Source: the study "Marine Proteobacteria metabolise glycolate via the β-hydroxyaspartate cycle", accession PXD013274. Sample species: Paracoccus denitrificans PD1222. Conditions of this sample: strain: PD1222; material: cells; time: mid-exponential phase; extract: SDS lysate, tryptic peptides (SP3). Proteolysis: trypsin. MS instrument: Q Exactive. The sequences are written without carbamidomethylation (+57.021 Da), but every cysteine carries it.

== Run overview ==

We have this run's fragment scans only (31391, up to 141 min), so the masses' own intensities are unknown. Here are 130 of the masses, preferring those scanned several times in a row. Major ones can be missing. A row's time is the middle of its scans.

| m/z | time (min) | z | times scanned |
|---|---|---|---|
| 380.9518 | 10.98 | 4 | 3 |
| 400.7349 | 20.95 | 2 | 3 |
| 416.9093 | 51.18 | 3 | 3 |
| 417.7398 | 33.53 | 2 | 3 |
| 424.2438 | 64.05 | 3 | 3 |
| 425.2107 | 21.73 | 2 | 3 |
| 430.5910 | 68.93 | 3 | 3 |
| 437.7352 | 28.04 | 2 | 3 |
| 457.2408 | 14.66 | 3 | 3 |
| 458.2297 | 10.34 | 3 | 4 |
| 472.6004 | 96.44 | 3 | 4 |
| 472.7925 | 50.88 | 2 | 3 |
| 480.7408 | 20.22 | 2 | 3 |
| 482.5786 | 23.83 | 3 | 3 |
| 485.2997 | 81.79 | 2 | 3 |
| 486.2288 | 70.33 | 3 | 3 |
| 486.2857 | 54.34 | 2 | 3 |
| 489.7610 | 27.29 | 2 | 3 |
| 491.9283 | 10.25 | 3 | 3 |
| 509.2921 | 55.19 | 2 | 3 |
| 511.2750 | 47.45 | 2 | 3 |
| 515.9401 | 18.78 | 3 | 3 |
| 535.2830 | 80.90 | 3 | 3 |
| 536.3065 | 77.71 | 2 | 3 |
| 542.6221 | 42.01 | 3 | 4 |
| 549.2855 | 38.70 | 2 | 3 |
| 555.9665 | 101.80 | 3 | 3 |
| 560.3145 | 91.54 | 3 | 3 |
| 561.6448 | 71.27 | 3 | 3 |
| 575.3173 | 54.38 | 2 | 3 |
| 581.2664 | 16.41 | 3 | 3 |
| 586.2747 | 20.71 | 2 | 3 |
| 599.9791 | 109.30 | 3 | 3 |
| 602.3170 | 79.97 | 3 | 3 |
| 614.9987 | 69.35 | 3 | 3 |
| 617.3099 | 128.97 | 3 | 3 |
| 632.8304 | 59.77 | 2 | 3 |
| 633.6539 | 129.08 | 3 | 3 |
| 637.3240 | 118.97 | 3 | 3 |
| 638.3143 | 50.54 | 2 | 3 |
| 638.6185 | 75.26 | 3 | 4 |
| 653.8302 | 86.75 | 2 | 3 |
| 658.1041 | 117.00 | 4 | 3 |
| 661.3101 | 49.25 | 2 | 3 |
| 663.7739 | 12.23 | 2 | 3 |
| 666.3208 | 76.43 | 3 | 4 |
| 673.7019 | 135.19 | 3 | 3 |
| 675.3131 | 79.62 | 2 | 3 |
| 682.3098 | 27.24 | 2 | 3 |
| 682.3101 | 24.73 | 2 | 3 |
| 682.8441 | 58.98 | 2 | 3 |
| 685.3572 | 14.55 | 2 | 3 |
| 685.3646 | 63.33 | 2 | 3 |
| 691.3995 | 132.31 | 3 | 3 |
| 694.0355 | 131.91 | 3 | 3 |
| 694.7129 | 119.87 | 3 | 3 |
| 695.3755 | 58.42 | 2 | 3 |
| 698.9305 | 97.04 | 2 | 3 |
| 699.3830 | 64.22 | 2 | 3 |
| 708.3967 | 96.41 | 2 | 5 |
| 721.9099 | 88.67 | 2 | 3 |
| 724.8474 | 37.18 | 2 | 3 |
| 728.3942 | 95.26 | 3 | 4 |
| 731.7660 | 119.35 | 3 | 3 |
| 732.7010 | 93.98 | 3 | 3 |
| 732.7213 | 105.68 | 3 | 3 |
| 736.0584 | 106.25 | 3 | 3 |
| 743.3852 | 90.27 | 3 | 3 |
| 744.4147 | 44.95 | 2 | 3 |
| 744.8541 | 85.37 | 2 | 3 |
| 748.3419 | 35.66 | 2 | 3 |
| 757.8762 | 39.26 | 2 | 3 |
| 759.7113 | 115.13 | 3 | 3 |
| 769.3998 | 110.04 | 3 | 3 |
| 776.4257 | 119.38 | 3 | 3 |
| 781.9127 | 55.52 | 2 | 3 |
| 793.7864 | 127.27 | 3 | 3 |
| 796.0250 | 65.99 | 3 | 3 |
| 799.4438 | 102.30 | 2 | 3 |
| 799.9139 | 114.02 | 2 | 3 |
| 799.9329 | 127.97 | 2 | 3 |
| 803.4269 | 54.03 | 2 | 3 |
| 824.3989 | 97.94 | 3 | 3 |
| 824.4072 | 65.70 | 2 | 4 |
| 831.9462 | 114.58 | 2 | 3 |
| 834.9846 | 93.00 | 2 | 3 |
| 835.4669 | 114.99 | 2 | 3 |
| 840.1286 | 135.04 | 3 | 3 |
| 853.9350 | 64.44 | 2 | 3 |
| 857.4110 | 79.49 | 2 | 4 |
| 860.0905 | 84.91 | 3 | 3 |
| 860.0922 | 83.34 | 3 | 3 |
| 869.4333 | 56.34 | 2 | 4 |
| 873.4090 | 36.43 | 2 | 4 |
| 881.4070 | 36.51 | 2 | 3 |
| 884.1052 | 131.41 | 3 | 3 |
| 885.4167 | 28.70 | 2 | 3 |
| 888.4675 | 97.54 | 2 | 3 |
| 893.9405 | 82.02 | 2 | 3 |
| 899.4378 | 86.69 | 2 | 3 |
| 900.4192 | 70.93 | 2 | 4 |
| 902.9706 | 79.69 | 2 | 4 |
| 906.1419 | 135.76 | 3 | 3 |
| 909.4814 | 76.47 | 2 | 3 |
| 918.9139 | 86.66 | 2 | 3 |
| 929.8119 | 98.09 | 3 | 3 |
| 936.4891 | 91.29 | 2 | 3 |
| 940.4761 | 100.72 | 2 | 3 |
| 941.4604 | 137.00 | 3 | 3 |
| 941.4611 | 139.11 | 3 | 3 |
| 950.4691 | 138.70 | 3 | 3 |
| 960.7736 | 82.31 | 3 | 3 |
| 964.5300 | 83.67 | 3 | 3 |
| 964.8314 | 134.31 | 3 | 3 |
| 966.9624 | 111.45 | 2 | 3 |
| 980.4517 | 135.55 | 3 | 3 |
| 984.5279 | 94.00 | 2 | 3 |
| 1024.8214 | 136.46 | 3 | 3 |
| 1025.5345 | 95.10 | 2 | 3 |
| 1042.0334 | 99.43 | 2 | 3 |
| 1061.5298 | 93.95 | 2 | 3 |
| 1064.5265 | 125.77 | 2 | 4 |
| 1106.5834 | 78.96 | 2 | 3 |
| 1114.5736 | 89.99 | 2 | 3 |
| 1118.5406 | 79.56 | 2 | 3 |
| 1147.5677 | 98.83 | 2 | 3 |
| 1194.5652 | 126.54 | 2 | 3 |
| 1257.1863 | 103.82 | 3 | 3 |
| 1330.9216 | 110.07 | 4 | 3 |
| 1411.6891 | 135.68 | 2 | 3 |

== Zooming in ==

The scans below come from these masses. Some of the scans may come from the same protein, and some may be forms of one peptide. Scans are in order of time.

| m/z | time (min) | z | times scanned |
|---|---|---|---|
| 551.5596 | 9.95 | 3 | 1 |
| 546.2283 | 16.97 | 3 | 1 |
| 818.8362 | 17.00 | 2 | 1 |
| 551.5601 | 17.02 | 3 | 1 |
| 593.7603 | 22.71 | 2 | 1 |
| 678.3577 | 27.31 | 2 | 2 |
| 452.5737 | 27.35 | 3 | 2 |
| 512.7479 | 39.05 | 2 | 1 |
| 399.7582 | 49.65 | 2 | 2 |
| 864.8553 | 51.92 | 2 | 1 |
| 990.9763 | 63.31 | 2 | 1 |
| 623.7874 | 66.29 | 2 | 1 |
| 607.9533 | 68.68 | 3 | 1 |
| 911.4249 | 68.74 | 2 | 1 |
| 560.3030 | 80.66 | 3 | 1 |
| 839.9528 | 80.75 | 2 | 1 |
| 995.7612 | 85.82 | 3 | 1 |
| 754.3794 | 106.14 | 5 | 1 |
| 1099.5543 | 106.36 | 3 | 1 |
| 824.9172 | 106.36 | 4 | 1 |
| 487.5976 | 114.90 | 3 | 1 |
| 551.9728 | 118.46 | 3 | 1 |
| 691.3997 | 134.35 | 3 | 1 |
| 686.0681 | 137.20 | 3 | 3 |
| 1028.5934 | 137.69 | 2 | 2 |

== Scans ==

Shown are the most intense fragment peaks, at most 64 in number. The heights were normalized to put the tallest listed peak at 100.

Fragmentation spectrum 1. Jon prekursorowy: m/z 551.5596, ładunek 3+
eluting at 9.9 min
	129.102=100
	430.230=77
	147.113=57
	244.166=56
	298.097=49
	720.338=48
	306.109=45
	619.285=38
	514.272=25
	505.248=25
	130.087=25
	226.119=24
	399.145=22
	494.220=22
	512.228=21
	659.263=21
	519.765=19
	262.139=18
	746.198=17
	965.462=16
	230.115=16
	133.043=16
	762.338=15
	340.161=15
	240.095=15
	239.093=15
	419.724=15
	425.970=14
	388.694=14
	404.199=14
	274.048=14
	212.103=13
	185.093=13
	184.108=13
Interpreted peaks:
- 147.113: y1+
- 244.166: y2+
- 404.199: y3+
- 505.248: y4+
- 619.285: y5+
- 720.338: y6+
- 298.097: b2+
- 399.145: b3+
- 512.228: b4+
- 659.263: b5+
- 129.102: y1-H2O+
- 130.087: y1-NH3+
- 494.220: b4-H2O+
- 133.043: a1+
Best match: CHTIM[Oxidation]NCTNTCPK
Certainty: 99%
Other contenders: none

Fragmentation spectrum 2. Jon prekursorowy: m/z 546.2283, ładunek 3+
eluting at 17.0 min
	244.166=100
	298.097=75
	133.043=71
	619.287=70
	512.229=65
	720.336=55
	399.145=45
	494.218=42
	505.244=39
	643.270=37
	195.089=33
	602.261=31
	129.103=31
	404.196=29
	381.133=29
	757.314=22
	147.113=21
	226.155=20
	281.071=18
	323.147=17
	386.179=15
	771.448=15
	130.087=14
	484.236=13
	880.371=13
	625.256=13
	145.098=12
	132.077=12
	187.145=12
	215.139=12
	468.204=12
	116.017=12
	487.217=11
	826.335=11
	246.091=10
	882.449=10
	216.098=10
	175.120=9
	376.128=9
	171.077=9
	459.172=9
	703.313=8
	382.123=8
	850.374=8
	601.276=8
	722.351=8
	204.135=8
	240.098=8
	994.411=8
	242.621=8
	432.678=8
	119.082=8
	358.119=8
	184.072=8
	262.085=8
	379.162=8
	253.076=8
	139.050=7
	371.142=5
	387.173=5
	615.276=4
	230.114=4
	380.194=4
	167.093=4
Against scan 1, this peptide measures about 15.99 Da lighter. The peaks in common include that scan's b3+, b4+, y1+, y2+, y3+, y4+, y5+ and y6+. Shifted by that mass: that scan's b5+ to 643.270.
Interpreted peaks:
- 147.113: y1+
- 244.166: y2+
- 404.196: y3+
- 505.244: y4+
- 619.287: y5+
- 720.336: y6+
- 880.371: y7+
- 994.411: y8+
- 298.097: b2+
- 399.145: b3+
- 512.229: b4+
- 643.270: b5+
- 757.314: b6+
- 379.162: b6++
- 459.172: b7++
- 129.103: y1-H2O+
- 130.087: y1-NH3+
- 226.155: y2-H2O+
- 387.173: y3-NH3+
- 601.276: y5-H2O+
- 602.261: y5-NH3+
- 703.313: y6-NH3+
- 381.133: b3-H2O+
- 494.218: b4-H2O+
- 625.256: b5-H2O+
- 133.043: a1+
- 484.236: a4+
- 615.276: a5+
- 187.145: int TI-CO
- 215.139: int TI
- 216.098: int TN
- 246.091: int MN
- 262.085: int CT
- 358.119: int NCT-H2O
- 376.128: int NCT
Best match: CHTIMNCTNTCPK
Certainty: 99%
Other contenders: none

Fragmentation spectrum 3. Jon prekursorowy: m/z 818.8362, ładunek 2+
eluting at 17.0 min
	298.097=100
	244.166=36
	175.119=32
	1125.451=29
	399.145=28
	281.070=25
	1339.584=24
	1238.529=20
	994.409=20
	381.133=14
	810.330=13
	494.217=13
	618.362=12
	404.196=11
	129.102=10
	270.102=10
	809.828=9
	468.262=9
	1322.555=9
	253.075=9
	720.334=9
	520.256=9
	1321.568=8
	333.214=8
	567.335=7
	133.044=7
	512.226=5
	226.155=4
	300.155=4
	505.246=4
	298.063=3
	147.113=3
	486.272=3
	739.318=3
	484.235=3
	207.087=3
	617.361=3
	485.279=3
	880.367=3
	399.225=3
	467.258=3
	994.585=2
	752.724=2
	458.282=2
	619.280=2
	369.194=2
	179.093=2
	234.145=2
Same neutral mass as scan 2, at another charge and at about the same time. The peaks in common include that scan's b4+, y1+, y2+, y3+, y4+, y6+, y7+ and y8+.
Interpreted peaks:
- 147.113: y1+
- 244.166: y2+
- 404.196: y3+
- 505.246: y4+
- 720.334: y6+
- 880.367: y7+
- 994.409: y8+
- 1125.451: y9+
- 1238.529: y10+
- 1339.584: y11+
- 298.097: b2+
- 399.145: b3+
- 512.226: b4+
- 129.102: y1-H2O+
- 226.155: y2-H2O+
- 1321.568: y11-H2O+
- 1322.555: y11-NH3+
- 381.133: b3-H2O+
- 494.217: b4-H2O+
- 133.044: a1+
- 270.102: a2+
- 484.235: a4+
- 809.828: parent-H2O++
- 810.330: parent-NH3++
Best match: CHTIMNCTNTCPK
Certainty: 99%
Other contenders: none

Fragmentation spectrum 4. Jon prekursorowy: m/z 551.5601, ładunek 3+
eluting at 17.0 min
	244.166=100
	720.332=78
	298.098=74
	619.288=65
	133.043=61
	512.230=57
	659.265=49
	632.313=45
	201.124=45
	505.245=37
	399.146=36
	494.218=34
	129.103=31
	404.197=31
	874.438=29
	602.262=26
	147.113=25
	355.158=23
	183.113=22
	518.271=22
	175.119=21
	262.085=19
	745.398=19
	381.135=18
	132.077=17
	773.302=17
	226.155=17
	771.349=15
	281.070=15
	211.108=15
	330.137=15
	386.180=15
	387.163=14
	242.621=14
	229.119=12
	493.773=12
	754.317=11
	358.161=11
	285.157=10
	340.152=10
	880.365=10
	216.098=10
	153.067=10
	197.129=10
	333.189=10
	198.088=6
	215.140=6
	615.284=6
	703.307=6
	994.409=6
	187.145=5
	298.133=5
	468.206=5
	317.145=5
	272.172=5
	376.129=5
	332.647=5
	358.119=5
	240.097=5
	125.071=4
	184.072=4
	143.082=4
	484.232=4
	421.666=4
The same precursor as scan 1, but 7 min later. Shared peaks include that scan's b4+, b5+, y1+, y2+, y3+, y4+, y5+ and y6+.
Interpreted peaks:
- 147.113: y1+
- 244.166: y2+
- 404.197: y3+
- 505.245: y4+
- 619.288: y5+
- 720.332: y6+
- 880.365: y7+
- 994.409: y8+
- 298.098: b2+
- 399.146: b3+
- 512.230: b4+
- 659.265: b5+
- 330.137: b5++
- 773.302: b6+
- 129.103: y1-H2O+
- 226.155: y2-H2O+
- 602.262: y5-NH3+
- 703.307: y6-NH3+
- 381.135: b3-H2O+
- 494.218: b4-H2O+
- 133.043: a1+
- 484.232: a4+
- 187.145: int TI-CO
- 197.129: int TI-H2O
- 198.088: int TN-H2O
- 215.140: int TI
- 216.098: int TN
- 262.085: int M[Oxidation]N
- 317.145: int TNT
- 358.119: int NCT-H2O
- 376.129: int NCT
Best match: CHTIM[Oxidation]NCTNTCPK
Certainty: 99%
Other contenders: none

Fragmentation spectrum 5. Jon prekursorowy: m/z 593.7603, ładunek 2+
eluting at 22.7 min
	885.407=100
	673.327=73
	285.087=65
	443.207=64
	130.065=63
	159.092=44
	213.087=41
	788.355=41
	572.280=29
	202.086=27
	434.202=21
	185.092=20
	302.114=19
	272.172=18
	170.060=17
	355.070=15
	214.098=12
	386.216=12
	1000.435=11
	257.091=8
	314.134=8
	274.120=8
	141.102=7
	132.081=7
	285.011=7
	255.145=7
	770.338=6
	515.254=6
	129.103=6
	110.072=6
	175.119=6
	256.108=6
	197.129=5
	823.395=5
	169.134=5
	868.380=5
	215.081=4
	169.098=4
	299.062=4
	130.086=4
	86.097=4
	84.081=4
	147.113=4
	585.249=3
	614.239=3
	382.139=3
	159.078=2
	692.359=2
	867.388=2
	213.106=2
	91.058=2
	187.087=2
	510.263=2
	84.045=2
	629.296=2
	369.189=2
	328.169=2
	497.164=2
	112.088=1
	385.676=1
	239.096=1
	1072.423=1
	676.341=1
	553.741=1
Interpreted peaks:
- 175.119: y1+
- 272.172: y2+
- 386.216: y3+
- 515.254: y4+
- 572.280: y5+
- 673.327: y6+
- 788.355: y7+
- 885.407: y8+
- 443.207: y8++
- 1000.435: y9+
- 302.114: b2+
- 255.145: y2-NH3+
- 369.189: y3-NH3+
- 770.338: y7-H2O+
- 385.676: y7-H2O++
- 868.380: y8-NH3+
- 434.202: y8-H2O++
- 274.120: a2+
- 585.249: parent-NH3++
- 159.078: int TG
- 185.092: int DP-CO
- 213.087: int DP
- 314.134: int PDT
- 614.239: int PDTGEN
- 84.045: E-H2O immonium
- 112.088: R-NH3 immonium
- 159.092: W immonium
Best match: WDPDTGENPR
Certainty: 99%
Other contenders: none

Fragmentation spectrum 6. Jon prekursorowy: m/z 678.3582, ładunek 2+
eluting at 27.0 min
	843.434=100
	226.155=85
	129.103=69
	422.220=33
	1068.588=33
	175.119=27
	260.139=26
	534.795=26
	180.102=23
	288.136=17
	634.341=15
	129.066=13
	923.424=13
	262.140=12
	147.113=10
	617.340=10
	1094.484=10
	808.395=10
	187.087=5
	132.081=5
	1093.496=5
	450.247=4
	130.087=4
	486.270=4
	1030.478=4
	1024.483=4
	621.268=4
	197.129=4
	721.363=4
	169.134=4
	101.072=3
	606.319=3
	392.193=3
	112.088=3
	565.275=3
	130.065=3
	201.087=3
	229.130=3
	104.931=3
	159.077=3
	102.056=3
Interpreted peaks:
- 175.119: y1+
- 617.340: y6+
- 843.434: y8+
- 422.220: y8++
- 486.270: y9++
- 1068.588: y10+
- 534.795: y10++
- 288.136: b2+
- 721.363: b6-H2O+
- 260.139: a2+
- 101.072: int GA-CO
- 129.066: int GA
- 226.155: int PK
- 102.056: E immonium
- 112.088: R-NH3 immonium
Best match: TWPKPEGATNVR
Certainty: 90%
Other contenders: none

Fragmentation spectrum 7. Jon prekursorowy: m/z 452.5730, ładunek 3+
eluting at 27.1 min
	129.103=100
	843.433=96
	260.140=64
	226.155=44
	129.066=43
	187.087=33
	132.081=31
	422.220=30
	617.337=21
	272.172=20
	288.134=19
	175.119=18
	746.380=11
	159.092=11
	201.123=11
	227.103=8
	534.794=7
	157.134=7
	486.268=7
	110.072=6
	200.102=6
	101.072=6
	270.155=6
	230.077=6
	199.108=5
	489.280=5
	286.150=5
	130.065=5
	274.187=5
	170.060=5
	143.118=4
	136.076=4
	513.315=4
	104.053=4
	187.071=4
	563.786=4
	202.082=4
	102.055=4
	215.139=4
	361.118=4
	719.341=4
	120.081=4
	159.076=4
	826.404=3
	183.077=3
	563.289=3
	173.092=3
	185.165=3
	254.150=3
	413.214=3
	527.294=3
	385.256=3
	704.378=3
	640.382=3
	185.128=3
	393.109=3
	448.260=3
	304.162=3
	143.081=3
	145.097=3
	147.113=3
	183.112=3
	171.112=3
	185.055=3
The same neutral mass as scan 6, at another charge and at about the same time. The peaks in common include scan 6's b2+, y1+, y6+, y8+, y8++, y9++ and y10++.
Interpreted peaks:
- 175.119: y1+
- 274.187: y2+
- 489.280: y4+
- 617.337: y6+
- 746.380: y7+
- 843.433: y8+
- 422.220: y8++
- 486.268: y9++
- 534.794: y10++
- 288.134: b2+
- 826.404: y8-NH3+
- 413.214: y8-H2O++
- 260.140: a2+
- 102.055: E immonium
- 159.092: W immonium
Best match: TWPKPEGATNVR
Certainty: 99%
Other contenders: none

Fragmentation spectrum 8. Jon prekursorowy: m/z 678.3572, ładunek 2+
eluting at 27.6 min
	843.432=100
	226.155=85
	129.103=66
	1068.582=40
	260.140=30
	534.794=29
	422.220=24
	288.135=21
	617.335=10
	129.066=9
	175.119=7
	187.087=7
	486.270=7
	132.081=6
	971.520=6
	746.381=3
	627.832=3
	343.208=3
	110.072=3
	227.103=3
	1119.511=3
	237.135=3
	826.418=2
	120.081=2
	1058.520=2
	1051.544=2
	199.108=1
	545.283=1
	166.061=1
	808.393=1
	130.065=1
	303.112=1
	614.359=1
Same precursor as scan 6. Shared peaks include scan 6's b2+, y1+, y6+, y8+, y8++, y9++, y10+ and y10++.
Interpreted peaks:
- 175.119: y1+
- 617.335: y6+
- 746.381: y7+
- 843.432: y8+
- 422.220: y8++
- 971.520: y9+
- 486.270: y9++
- 1068.582: y10+
- 534.794: y10++
- 627.832: y11++
- 288.135: b2+
- 260.140: a2+
- 129.066: int GA
- 199.108: int PE-CO
- 226.155: int PK
- 227.103: int PE
Best match: TWPKPEGATNVR
Certainty: 99%
Other contenders: none

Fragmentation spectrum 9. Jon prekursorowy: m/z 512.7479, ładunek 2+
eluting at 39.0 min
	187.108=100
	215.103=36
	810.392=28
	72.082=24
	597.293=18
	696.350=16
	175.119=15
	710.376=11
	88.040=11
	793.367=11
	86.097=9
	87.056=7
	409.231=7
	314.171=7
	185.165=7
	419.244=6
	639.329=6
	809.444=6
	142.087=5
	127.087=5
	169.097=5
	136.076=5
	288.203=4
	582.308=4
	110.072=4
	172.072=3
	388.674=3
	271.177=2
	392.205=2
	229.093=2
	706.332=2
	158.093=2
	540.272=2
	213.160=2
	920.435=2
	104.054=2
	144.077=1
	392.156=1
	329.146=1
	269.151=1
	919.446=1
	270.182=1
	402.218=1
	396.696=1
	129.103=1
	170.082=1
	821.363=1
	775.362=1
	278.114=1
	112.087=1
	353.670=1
Interpreted peaks:
- 175.119: y1+
- 288.203: y2+
- 419.244: y3+
- 582.308: y4+
- 639.329: y5+
- 696.350: y6+
- 810.392: y7+
- 215.103: b2+
- 329.146: b3+
- 158.093: y1-NH3+
- 271.177: y2-NH3+
- 402.218: y3-NH3+
- 793.367: y7-NH3+
- 88.040: a1+
- 187.108: a2+
- 144.077: int NG-CO
- 172.072: int NG
- 229.093: int NGG
- 278.114: int GGY
- 392.156: int NGGY
- 72.082: V immonium
- 86.097: L/I immonium
- 87.056: N immonium
- 104.054: M immonium
- 112.087: R-NH3 immonium
- 136.076: Y immonium
Best match: DVNGGYMLR
Certainty: 99%
Other contenders: none
Further peaks fit a co-eluting peptide: DVVIGMPHR, charge 2, m/z 512.28; its peaks: b3+ 314.171, y3+ 409.231, y4+ 540.272, y5+ 597.293, y6+ 710.376, y7+ 809.444

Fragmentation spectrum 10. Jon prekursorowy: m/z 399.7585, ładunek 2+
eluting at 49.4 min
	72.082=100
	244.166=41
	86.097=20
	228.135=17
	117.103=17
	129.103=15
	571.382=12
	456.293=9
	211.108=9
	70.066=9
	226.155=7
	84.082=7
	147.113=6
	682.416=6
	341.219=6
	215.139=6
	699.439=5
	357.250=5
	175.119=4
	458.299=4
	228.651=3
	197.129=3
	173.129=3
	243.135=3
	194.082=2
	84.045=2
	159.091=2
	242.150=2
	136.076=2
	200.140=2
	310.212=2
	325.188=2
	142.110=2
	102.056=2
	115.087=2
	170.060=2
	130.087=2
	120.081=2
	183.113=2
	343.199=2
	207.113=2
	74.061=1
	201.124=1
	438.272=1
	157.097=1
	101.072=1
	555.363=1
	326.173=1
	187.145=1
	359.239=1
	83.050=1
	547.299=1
Interpreted peaks:
- 147.113: y1+
- 244.166: y2+
- 357.250: y3+
- 458.299: y4+
- 571.382: y5+
- 699.439: y6+
- 228.135: b2+
- 341.219: b3+
- 129.103: y1-H2O+
- 130.087: y1-NH3+
- 226.155: y2-H2O+
- 682.416: y6-NH3+
- 211.108: b2-NH3+
- 200.140: a2+
- 187.145: int LT-CO
- 197.129: int LT-H2O
- 215.139: int LT
- 242.150: int QL
- 325.188: int QLT-H2O
- 343.199: int QLT
- 70.066: P immonium
- 72.082: V immonium
- 74.061: T immonium
- 84.045: Q-NH3 immonium
- 84.082: K-NH3 immonium
- 86.097: L/I immonium
- 101.072: Q immonium
Best match: VQLTLPK
Certainty: 99%
Other contenders: none

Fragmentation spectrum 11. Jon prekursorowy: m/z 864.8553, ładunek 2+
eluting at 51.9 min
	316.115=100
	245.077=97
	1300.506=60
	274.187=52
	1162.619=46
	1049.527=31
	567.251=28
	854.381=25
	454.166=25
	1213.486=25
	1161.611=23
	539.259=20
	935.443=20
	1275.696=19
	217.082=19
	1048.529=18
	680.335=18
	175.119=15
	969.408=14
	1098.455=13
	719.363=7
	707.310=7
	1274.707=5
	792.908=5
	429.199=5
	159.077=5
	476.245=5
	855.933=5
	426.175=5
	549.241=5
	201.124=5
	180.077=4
Interpreted peaks:
- 175.119: y1+
- 274.187: y2+
- 476.245: y4+
- 707.310: y6+
- 854.381: y7+
- 969.408: y8+
- 1098.455: y9+
- 1213.486: y10+
- 1300.506: y11+
- 245.077: b2+
- 316.115: b3+
- 429.199: b4+
- 217.082: a2+
- 159.077: int AS
- 201.124: int LS
Best match: DEALSDEDFCASDVR
Certainty: 99%
Other contenders: none

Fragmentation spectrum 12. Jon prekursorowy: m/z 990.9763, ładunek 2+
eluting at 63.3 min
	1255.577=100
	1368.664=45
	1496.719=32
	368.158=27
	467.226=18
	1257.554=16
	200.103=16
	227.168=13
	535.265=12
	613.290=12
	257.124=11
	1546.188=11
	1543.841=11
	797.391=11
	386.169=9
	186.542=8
Interpreted peaks:
- 535.265: y4+
- 797.391: y6+
- 1255.577: y11+
- 1368.664: y12+
- 1496.719: y13+
- 386.169: b4+
- 613.290: b6+
- 368.158: b4-H2O+
- 467.226: b5-H2O+
- 200.103: int AQ
- 257.124: int GAQ
Best match: EGAQVQIGGNETYVSLCR
Certainty: 90%
Other contenders: none

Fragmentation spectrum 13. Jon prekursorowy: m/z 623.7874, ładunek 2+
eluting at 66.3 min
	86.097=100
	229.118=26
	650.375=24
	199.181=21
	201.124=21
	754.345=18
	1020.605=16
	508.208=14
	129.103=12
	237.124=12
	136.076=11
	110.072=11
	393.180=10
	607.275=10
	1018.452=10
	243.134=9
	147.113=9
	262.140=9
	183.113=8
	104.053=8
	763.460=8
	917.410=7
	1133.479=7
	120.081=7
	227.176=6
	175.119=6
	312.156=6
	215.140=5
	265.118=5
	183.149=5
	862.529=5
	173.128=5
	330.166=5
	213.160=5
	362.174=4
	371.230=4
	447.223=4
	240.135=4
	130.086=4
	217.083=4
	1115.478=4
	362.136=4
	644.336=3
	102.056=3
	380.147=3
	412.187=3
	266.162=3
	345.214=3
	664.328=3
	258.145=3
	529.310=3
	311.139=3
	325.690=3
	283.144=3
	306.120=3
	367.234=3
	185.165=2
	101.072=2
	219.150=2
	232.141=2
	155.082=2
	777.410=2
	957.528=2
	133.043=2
Interpreted peaks:
- 147.113: y1+
- 262.140: y2+
- 393.180: y3+
- 508.208: y4+
- 607.275: y5+
- 754.345: y6+
- 917.410: y7+
- 1018.452: y8+
- 1133.479: y9+
- 229.118: b2+
- 330.166: b3+
- 129.103: y1-H2O+
- 130.086: y1-NH3+
- 1115.478: y9-H2O+
- 312.156: b3-H2O+
- 201.124: a2+
- 217.083: int DT
- 237.124: int TY-CO
- 265.118: int TY
- 283.144: int YF-CO
- 311.139: int YF
- 362.136: int DTY-H2O
- 362.174: int FVD
- 380.147: int DTY
- 412.187: int TYF
- 86.097: L/I immonium
- 104.053: M immonium
- 120.081: F immonium
- 136.076: Y immonium
Best match: IDTYFVDMDK
Certainty: 99%
Other contenders: none

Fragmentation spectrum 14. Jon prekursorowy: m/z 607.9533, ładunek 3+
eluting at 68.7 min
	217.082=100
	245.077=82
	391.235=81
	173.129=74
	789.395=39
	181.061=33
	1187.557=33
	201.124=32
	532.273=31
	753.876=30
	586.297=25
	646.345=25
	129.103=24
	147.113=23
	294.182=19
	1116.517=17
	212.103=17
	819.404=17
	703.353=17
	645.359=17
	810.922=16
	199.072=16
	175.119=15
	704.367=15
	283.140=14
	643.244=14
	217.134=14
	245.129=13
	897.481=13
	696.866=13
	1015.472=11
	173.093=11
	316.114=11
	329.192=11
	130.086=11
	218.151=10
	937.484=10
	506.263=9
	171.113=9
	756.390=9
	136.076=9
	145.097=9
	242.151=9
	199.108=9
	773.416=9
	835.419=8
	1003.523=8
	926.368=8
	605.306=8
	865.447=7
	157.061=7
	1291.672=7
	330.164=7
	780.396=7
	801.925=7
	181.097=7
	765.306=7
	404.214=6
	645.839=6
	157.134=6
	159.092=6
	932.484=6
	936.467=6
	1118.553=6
Interpreted peaks:
- 147.113: y1+
- 294.182: y2+
- 391.235: y3+
- 506.263: y4+
- 835.419: y7+
- 532.273: y9++
- 703.353: y12++
- 753.876: y13++
- 789.395: y14++
- 245.077: b2+
- 316.114: b3+
- 1187.557: b11+
- 129.103: y1-H2O+
- 130.086: y1-NH3+
- 780.396: y14-H2O++
- 217.082: a2+
- 173.129: int SL-CO
- 201.124: int SL
- 217.134: int PF-CO
- 245.129: int PF
- 330.164: int SLE
Best match: DEATGERLDSLEDPFK
Certainty: 99%
Other contenders: none
Further peaks fit a co-eluting peptide: TAEQDGYVALQLGAGEAK, charge 3, m/z 607.64; its peaks: b2+ 173.093, y2+ 218.151, y4+ 404.214, y7+ 645.359, b7+ 765.306, y8+ 773.416

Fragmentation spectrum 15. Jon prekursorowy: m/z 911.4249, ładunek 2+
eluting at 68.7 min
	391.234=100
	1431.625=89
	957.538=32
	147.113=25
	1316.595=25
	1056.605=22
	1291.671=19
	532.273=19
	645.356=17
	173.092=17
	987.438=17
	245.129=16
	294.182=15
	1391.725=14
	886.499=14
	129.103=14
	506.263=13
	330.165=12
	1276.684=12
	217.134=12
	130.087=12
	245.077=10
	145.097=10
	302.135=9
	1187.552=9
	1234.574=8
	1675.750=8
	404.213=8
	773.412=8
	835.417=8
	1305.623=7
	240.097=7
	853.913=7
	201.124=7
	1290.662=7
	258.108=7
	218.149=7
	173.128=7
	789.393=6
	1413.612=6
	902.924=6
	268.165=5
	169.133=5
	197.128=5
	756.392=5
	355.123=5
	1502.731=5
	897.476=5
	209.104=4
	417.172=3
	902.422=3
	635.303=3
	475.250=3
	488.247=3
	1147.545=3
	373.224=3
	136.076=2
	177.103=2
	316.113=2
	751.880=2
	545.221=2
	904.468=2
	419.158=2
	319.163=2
The same neutral mass as scan 14, at another charge and at about the same time. The peaks in common include that scan's b11+, y1+, y2+, y3+, y4+, y7+, y9++ and y14++.
Interpreted peaks:
- 147.113: y1+
- 294.182: y2+
- 391.234: y3+
- 506.263: y4+
- 635.303: y5+
- 835.417: y7+
- 532.273: y9++
- 789.393: y14++
- 853.913: y15++
- 245.077: b2+
- 316.113: b3+
- 987.438: b9+
- 1187.552: b11+
- 1316.595: b12+
- 1431.625: b13+
- 1675.750: b15+
- 129.103: y1-H2O+
- 130.087: y1-NH3+
- 373.224: y3-H2O+
- 488.247: y4-H2O+
- 1413.612: b13-H2O+
- 902.422: parent-H2O++
- 902.924: parent-NH3++
- 173.128: int SL-CO
- 201.124: int SL
- 217.134: int PF-CO
- 245.129: int PF
- 330.165: int SLE
Best match: DEATGERLDSLEDPFK
Certainty: 99%
Other contenders: none
Further peaks fit a co-eluting peptide: TAEQDGYVALQLGAGEAK, charge 2, m/z 910.96; its peaks: b2+ 173.092, y2+ 218.149, b3+ 302.135, y4+ 404.213, y5+ 475.250, b5+ 545.221, y7+ 645.356, y8+ 773.412, y9+ 886.499, y10+ 957.538, y11+ 1056.605, y13+ 1276.684, y14+ 1391.725

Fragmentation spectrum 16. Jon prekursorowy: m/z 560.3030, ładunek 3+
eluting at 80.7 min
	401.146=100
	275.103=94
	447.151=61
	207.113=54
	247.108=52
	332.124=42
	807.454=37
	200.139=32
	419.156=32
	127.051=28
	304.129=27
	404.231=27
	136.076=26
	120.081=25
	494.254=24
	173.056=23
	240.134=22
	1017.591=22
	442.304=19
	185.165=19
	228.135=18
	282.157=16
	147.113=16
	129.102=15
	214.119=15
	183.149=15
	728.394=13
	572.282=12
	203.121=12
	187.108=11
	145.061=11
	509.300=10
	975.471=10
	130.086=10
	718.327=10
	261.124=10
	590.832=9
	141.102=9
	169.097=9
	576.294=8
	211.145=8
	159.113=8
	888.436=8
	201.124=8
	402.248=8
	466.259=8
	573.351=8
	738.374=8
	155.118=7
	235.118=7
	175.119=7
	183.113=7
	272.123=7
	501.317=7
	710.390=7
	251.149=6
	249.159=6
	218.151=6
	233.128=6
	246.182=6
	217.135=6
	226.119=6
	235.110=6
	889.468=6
Interpreted peaks:
- 147.113: y1+
- 246.182: y2+
- 442.304: y4+
- 807.454: y7+
- 404.231: y7++
- 1017.591: y9+
- 509.300: y9++
- 590.832: y10++
- 173.056: b2+
- 272.123: b3+
- 129.102: y1-H2O+
- 130.086: y1-NH3+
- 145.061: a2+
- 576.294: int PLPHM
- 136.076: Y immonium
Best match: GDVNIYPLPHMPVVK
Certainty: 99%
Other contenders: none

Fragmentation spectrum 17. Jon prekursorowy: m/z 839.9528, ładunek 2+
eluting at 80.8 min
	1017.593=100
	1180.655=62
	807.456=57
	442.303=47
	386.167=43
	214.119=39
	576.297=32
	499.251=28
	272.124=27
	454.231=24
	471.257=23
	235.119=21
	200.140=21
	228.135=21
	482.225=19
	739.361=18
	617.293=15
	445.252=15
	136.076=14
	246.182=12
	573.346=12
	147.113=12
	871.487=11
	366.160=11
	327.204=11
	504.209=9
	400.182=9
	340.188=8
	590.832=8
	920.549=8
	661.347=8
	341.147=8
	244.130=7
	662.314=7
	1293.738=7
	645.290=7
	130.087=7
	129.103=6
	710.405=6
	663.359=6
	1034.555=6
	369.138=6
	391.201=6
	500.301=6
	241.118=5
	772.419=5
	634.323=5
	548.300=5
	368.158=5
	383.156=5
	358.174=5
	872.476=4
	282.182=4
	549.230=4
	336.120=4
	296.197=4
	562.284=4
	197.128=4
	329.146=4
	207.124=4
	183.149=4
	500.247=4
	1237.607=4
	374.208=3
Same neutral mass as scan 16, in a different charge state and at about the same time. Shared peaks include scan 16's b3+, y1+, y2+, y4+, y7+, y9+ and y10++.
Interpreted peaks:
- 147.113: y1+
- 246.182: y2+
- 442.303: y4+
- 573.346: y5+
- 710.405: y6+
- 807.456: y7+
- 920.549: y8+
- 1017.593: y9+
- 1180.655: y10+
- 590.832: y10++
- 1293.738: y11+
- 272.124: b3+
- 386.167: b4+
- 499.251: b5+
- 662.314: b6+
- 1237.607: b11+
- 129.103: y1-H2O+
- 130.087: y1-NH3+
- 368.158: b4-H2O+
- 369.138: b4-NH3+
- 482.225: b5-NH3+
- 645.290: b6-NH3+
- 244.130: a3+
- 358.174: a4+
- 471.257: a5+
- 634.323: a6+
- 197.128: int PV
- 200.140: int NI-CO
- 207.124: int PH-CO
- 214.119: int VN
- 228.135: int NI
- 235.119: int PH
- 296.197: int PVV
- 327.204: int VNI
- 329.146: int DVN
- 366.160: int PHM
- 374.208: int IYP
- 391.201: int NIY
- 562.284: int PHMPV
- 576.297: int PLPHM
- 661.347: int PHMPVV
- 136.076: Y immonium
Best match: GDVNIYPLPHMPVVK
Certainty: 99%
Other contenders: none

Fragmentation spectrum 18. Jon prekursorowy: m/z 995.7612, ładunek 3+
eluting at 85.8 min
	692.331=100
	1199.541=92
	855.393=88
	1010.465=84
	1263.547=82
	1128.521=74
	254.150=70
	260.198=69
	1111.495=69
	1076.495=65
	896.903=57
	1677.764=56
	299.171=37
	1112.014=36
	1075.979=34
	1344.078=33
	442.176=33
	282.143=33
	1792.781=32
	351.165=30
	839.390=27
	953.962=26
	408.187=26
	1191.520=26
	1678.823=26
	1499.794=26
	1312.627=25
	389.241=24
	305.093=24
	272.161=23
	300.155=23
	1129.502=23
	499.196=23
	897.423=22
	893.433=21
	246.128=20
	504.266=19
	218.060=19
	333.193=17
Interpreted peaks:
- 260.198: y2+
- 389.241: y3+
- 504.266: y4+
- 692.331: y6+
- 855.393: y7+
- 1199.541: y10+
- 1312.627: y11+
- 1677.764: y15+
- 839.390: y15++
- 1792.781: y16+
- 896.903: y16++
- 1010.465: y18++
- 1075.979: y19++
- 1111.495: y20++
- 1191.520: y21++
- 1263.547: y23++
- 300.155: b3+
- 282.143: b3-H2O+
- 442.176: b4-H2O+
- 499.196: b5-H2O+
- 272.161: a3+
- 218.060: int CG
- 305.093: int CGS
Best match: EGICGSCAMNIDGGNHLACIYGMDEIK
Certainty: 99%
Other contenders: none

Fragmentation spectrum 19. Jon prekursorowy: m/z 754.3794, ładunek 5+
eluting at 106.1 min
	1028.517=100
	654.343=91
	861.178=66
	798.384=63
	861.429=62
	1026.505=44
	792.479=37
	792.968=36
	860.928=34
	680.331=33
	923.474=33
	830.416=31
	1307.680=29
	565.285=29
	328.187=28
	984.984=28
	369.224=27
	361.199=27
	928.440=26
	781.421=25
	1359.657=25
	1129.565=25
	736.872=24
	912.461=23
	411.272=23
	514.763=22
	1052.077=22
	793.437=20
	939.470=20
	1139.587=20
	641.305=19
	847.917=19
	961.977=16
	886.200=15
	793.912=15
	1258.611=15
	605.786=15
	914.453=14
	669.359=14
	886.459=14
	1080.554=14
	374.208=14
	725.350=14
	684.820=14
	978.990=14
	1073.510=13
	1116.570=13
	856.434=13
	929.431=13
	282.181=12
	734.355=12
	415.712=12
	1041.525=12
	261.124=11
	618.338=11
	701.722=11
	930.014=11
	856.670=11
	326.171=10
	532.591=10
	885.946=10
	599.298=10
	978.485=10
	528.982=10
Interpreted peaks:
- 361.199: y2+
- 618.338: y4+
- 830.416: y6+
- 415.712: y6++
- 1028.517: y8+
- 514.763: y8++
- 1129.565: y9+
- 565.285: y9++
- 1258.611: y10+
- 1359.657: y11+
- 680.331: y11++
- 736.872: y12++
- 923.474: y15++
- 1080.554: y18++
- 856.434: y22+++
- 328.187: b3+
- 961.977: b17++
- 978.990: y16-NH3++
- 326.171: int PDL
- 374.208: int PYL
Best match: DLVPDLTHFYAQHASVQPYLITETPTPDKEWR
Certainty: 90%
Other contenders: none

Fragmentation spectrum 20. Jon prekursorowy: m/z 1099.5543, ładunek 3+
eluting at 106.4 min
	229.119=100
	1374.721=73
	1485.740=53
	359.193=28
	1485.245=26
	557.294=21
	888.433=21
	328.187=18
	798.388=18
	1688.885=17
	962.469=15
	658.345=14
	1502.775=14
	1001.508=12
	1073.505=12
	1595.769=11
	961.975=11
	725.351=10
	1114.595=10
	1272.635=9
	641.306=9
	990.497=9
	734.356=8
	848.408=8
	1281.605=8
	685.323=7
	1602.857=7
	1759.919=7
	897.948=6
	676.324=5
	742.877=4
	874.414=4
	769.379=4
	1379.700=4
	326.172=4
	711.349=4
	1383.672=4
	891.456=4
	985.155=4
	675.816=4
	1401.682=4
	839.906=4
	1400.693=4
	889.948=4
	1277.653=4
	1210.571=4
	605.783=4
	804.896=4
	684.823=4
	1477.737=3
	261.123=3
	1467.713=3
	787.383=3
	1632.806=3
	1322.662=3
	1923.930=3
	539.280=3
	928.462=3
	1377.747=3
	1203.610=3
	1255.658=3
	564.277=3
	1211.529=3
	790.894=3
Compared with scan 19, this peptide measures about 471.22 Da lighter. Recurring here: scan 19's b3+ and b17++. Shifted by that mass: scan 19's y6+ to 359.193 (y3+ here), y8+ to 557.294 (y5+ here), y9+ to 658.345 (y6+ here), y10+ to 787.383 (y7+ here), y11+ to 888.433 (y8+ here).
Interpreted peaks:
- 359.193: y3+
- 557.294: y5+
- 658.345: y6+
- 787.383: y7+
- 888.433: y8+
- 1001.508: y9+
- 1114.595: y10+
- 1277.653: y11+
- 1374.721: y12+
- 1502.775: y13+
- 1688.885: y15+
- 1759.919: y16+
- 1203.610: y21++
- 1322.662: y23++
- 1485.245: y26++
- 990.497: y26+++
- 229.119: b2+
- 328.187: b3+
- 891.456: b8+
- 1272.635: b11+
- 1400.693: b12+
- 769.379: b13++
- 804.896: b14++
- 848.408: b15++
- 897.948: b16++
- 961.975: b17++
- 1255.658: b22++
- 539.280: y5-H2O+
- 641.306: y6-NH3+
- 1485.740: y13-NH3+
- 742.877: y13-H2O++
- 1383.672: b12-NH3+
- 839.906: b15-NH3++
- 261.123: int PY
- 326.172: int PDL
- 564.277: int PDLTH
- 711.349: int PDLTHF
- 962.469: b17++ M+1
Best match: DLVPDLTHFYAQHASVQPYLITETPTPDK
Certainty: 99%
Other contenders: none

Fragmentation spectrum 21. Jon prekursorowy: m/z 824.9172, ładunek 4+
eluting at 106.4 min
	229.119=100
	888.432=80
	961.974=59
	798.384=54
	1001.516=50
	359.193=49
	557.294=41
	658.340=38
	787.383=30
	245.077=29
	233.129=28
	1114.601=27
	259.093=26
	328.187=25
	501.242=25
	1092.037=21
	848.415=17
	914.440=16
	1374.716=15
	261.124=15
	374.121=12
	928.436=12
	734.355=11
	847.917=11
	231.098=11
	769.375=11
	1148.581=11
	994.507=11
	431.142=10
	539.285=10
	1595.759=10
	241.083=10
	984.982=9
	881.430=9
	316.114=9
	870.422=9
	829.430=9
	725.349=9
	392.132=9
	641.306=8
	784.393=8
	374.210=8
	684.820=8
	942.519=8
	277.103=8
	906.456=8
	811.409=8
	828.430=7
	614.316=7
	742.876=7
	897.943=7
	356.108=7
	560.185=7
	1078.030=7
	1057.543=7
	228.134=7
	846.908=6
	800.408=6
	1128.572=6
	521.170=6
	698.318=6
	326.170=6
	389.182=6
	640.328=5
Same neutral mass as scan 20, at another charge and at about the same time. The peaks in common include scan 20's y3+, y5+, y6+, y7+, y8+, y9+, y10+ and y12+.
Interpreted peaks:
- 359.193: y3+
- 557.294: y5+
- 658.340: y6+
- 787.383: y7+
- 888.432: y8+
- 1001.516: y9+
- 1114.601: y10+
- 1374.716: y12+
- 229.119: b2+
- 328.187: b3+
- 769.375: b13++
- 848.415: b15++
- 897.943: b16++
- 961.974: b17++
- 1092.037: b19++
- 1148.581: b20++
- 539.285: y5-H2O+
- 640.328: y6-H2O+
- 870.422: y8-H2O+
- 231.098: int TE
- 233.129: int PY-CO
- 261.124: int PY
- 326.170: int PDL
- 374.210: int PYL
- 389.182: int QPY
Best match: DLVPDLTHFYAQHASVQPYLITETPTPDK
Certainty: 90%
Other contenders: none
Further peaks fit a co-eluting peptide: GLGLNMELLDAEDEE, charge 2, m/z 824.37; its peaks: b3+ 228.134, y2+ 277.103, y3+ 392.132, y4+ 521.170, b8+ 828.430

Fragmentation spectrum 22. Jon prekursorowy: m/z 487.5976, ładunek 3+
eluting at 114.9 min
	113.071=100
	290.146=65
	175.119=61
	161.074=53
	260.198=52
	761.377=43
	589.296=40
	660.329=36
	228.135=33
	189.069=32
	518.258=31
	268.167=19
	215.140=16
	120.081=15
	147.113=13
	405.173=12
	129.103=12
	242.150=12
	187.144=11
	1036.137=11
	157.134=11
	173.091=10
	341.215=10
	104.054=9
Interpreted peaks:
- 175.119: y1+
- 290.146: y2+
- 405.173: y3+
- 518.258: y4+
- 589.296: y5+
- 660.329: y6+
- 761.377: y7+
- 189.069: b2+
- 161.074: a2+
- 173.091: int AT
- 187.144: int TL-CO
- 215.140: int TL
- 104.054: M immonium
Best match: GMATLLLTAALDDR
Certainty: 99%
Other contenders: none

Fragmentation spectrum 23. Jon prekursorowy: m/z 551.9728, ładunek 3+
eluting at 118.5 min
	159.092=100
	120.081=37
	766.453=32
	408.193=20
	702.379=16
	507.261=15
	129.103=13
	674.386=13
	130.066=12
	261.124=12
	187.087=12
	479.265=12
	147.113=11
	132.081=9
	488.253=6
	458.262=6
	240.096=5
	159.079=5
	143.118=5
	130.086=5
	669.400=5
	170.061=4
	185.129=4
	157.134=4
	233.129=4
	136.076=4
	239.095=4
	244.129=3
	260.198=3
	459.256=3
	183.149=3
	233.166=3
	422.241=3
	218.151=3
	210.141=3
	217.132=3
Interpreted peaks:
- 147.113: y1+
- 260.198: y2+
- 669.400: y5+
- 766.453: y6+
- 244.129: b2+
- 458.262: b4+
- 702.379: b6+
- 129.103: y1-H2O+
- 130.086: y1-NH3+
- 674.386: a6+
- 233.129: int PY-CO
- 261.124: int PY
- 408.193: int PYF
- 507.261: int PYFV
- 120.081: F immonium
- 136.076: Y immonium
- 159.092: W immonium
Best match: KDTLPFWPYFVIK
Certainty: 99%
Other contenders: none

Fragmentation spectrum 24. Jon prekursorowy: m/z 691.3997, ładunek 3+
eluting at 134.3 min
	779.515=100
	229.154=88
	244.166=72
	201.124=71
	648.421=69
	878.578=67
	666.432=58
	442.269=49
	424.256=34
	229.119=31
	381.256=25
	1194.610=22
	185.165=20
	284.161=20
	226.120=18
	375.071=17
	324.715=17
Interpreted peaks:
- 244.166: y2+
- 442.269: y4+
- 1194.610: y10+
- 666.432: b6+
- 779.515: b7+
- 878.578: b8+
- 424.256: y4-H2O+
- 648.421: b6-H2O+
- 324.715: b6-H2O++
- 381.256: b7-H2O++
- 201.124: int SL
Best match: RLPIVSLVYDTLM[Oxidation]IPTPK
Certainty: 90%
Other contenders: none

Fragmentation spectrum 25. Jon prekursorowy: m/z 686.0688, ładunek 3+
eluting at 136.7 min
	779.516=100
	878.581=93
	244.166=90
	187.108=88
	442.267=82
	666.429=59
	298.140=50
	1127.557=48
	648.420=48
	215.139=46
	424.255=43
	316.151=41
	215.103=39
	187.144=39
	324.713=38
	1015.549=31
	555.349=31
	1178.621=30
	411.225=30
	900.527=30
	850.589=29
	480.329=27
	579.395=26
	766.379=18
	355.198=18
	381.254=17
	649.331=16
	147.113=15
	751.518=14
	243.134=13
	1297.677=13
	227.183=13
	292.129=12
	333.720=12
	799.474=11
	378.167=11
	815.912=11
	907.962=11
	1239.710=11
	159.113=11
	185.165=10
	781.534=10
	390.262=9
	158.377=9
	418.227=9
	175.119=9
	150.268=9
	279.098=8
Against scan 24, this peptide measures about 15.99 Da lighter. Recurring here: scan 24's b6+, b7+, b8+, y2+ and y4+. Shifted by that mass: that scan's y10+ to 1178.621.
Interpreted peaks:
- 147.113: y1+
- 244.166: y2+
- 442.267: y4+
- 555.349: y5+
- 799.474: y7+
- 900.527: y8+
- 1015.549: y9+
- 1178.621: y10+
- 480.329: b4+
- 579.395: b5+
- 666.429: b6+
- 333.720: b6++
- 779.516: b7+
- 390.262: b7++
- 878.581: b8+
- 424.255: y4-H2O+
- 175.119: b3-H2O++
- 648.420: b6-H2O+
- 324.713: b6-H2O++
- 381.254: b7-H2O++
- 1239.710: b11-H2O+
- 751.518: a7+
- 850.589: a8+
- 159.113: int VS-CO
- 187.108: int VS
- 187.144: int TL-CO
- 215.139: int TL
- 279.098: int YD
- 378.167: int VYD
Best match: RLPIVSLVYDTLMIPTPK
Certainty: 99%
Other contenders: none

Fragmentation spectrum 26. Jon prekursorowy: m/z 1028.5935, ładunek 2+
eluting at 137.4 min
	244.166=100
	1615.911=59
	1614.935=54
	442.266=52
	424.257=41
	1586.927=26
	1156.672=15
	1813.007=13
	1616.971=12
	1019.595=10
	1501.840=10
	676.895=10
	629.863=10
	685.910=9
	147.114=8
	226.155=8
The same neutral mass as scan 25, in a different charge state. Recurring here: scan 25's y1+, y2+ and y4+.
Interpreted peaks:
- 147.114: y1+
- 244.166: y2+
- 442.266: y4+
- 1156.672: b10+
- 685.910: b12++
- 1501.840: b13+
- 1614.935: b14+
- 1813.007: b16+
- 226.155: y2-H2O+
- 424.257: y4-H2O+
- 676.895: b12-H2O++
- 1586.927: a14+
- 1019.595: parent-H2O++
Best match: RLPIVSLVYDTLMIPTPK
Certainty: 90%
Other contenders: none

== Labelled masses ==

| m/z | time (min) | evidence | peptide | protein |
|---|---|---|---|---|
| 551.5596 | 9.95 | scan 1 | CHTIM[Oxidation]NCTNTCPK | sdhB |
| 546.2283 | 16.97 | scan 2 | CHTIMNCTNTCPK | sdhB |
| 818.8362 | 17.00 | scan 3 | CHTIMNCTNTCPK | sdhB |
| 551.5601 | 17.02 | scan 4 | CHTIM[Oxidation]NCTNTCPK | sdhB |
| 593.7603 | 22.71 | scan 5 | WDPDTGENPR | sdhB |
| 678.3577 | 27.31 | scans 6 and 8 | TWPKPEGATNVR | sdhB |
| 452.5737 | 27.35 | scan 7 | TWPKPEGATNVR | sdhB |
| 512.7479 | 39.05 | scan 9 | DVNGGYMLR | petB |
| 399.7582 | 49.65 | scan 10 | VQLTLPK | sdhB |
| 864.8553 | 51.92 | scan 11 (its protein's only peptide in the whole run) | DEALSDEDFCASDVR | Transcriptional regulator, GntR family (A1B120) (rests on one peptide) |
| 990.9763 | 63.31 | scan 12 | EGAQVQIGGNETYVSLCR | tdk |
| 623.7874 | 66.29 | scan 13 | IDTYFVDMDK | sdhB |
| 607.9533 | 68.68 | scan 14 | DEATGERLDSLEDPFK | sdhB |
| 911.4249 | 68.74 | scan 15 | DEATGERLDSLEDPFK | sdhB |
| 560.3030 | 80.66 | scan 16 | GDVNIYPLPHMPVVK | sdhB |
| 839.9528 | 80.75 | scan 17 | GDVNIYPLPHMPVVK | sdhB |
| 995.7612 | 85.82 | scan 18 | EGICGSCAMNIDGGNHLACIYGMDEIK | sdhB |
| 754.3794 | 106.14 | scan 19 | DLVPDLTHFYAQHASVQPYLITETPTPDKEWR | sdhB |
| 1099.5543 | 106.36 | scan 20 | DLVPDLTHFYAQHASVQPYLITETPTPDK | sdhB |
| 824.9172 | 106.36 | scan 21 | DLVPDLTHFYAQHASVQPYLITETPTPDK | sdhB |
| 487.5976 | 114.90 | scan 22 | GMATLLLTAALDDR | tdk |
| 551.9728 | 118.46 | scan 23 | KDTLPFWPYFVIK | petB |
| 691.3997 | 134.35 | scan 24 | RLPIVSLVYDTLM[Oxidation]IPTPK | petB |
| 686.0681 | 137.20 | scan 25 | RLPIVSLVYDTLMIPTPK | petB |
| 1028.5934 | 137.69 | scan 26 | RLPIVSLVYDTLMIPTPK | petB |

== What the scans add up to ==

- Scans 1, 2, 3, 4, 5, 6, 7, 8, 10, 13, 14, 15, 16, 17, 18, 19, 20 and 21: 10 peptides of Succinate dehydrogenase iron-sulfur subunit (sdhB, Q59662). These scans cover residues 2-8, 17-28, 35-54, 82-155, 208-223 and 227-239 of its 259 residues.
- Scans 9, 23, 24, 25 and 26: 3 peptides of Cytochrome b (petB, P05418). These scans cover residues 22-39, 86-94 and 239-251 of its 440 residues.
- Scans 12 and 22: 2 peptides of Thymidine kinase (tdk, A1B2U7). These scans cover residues 30-43 and 164-181 of its 192 residues.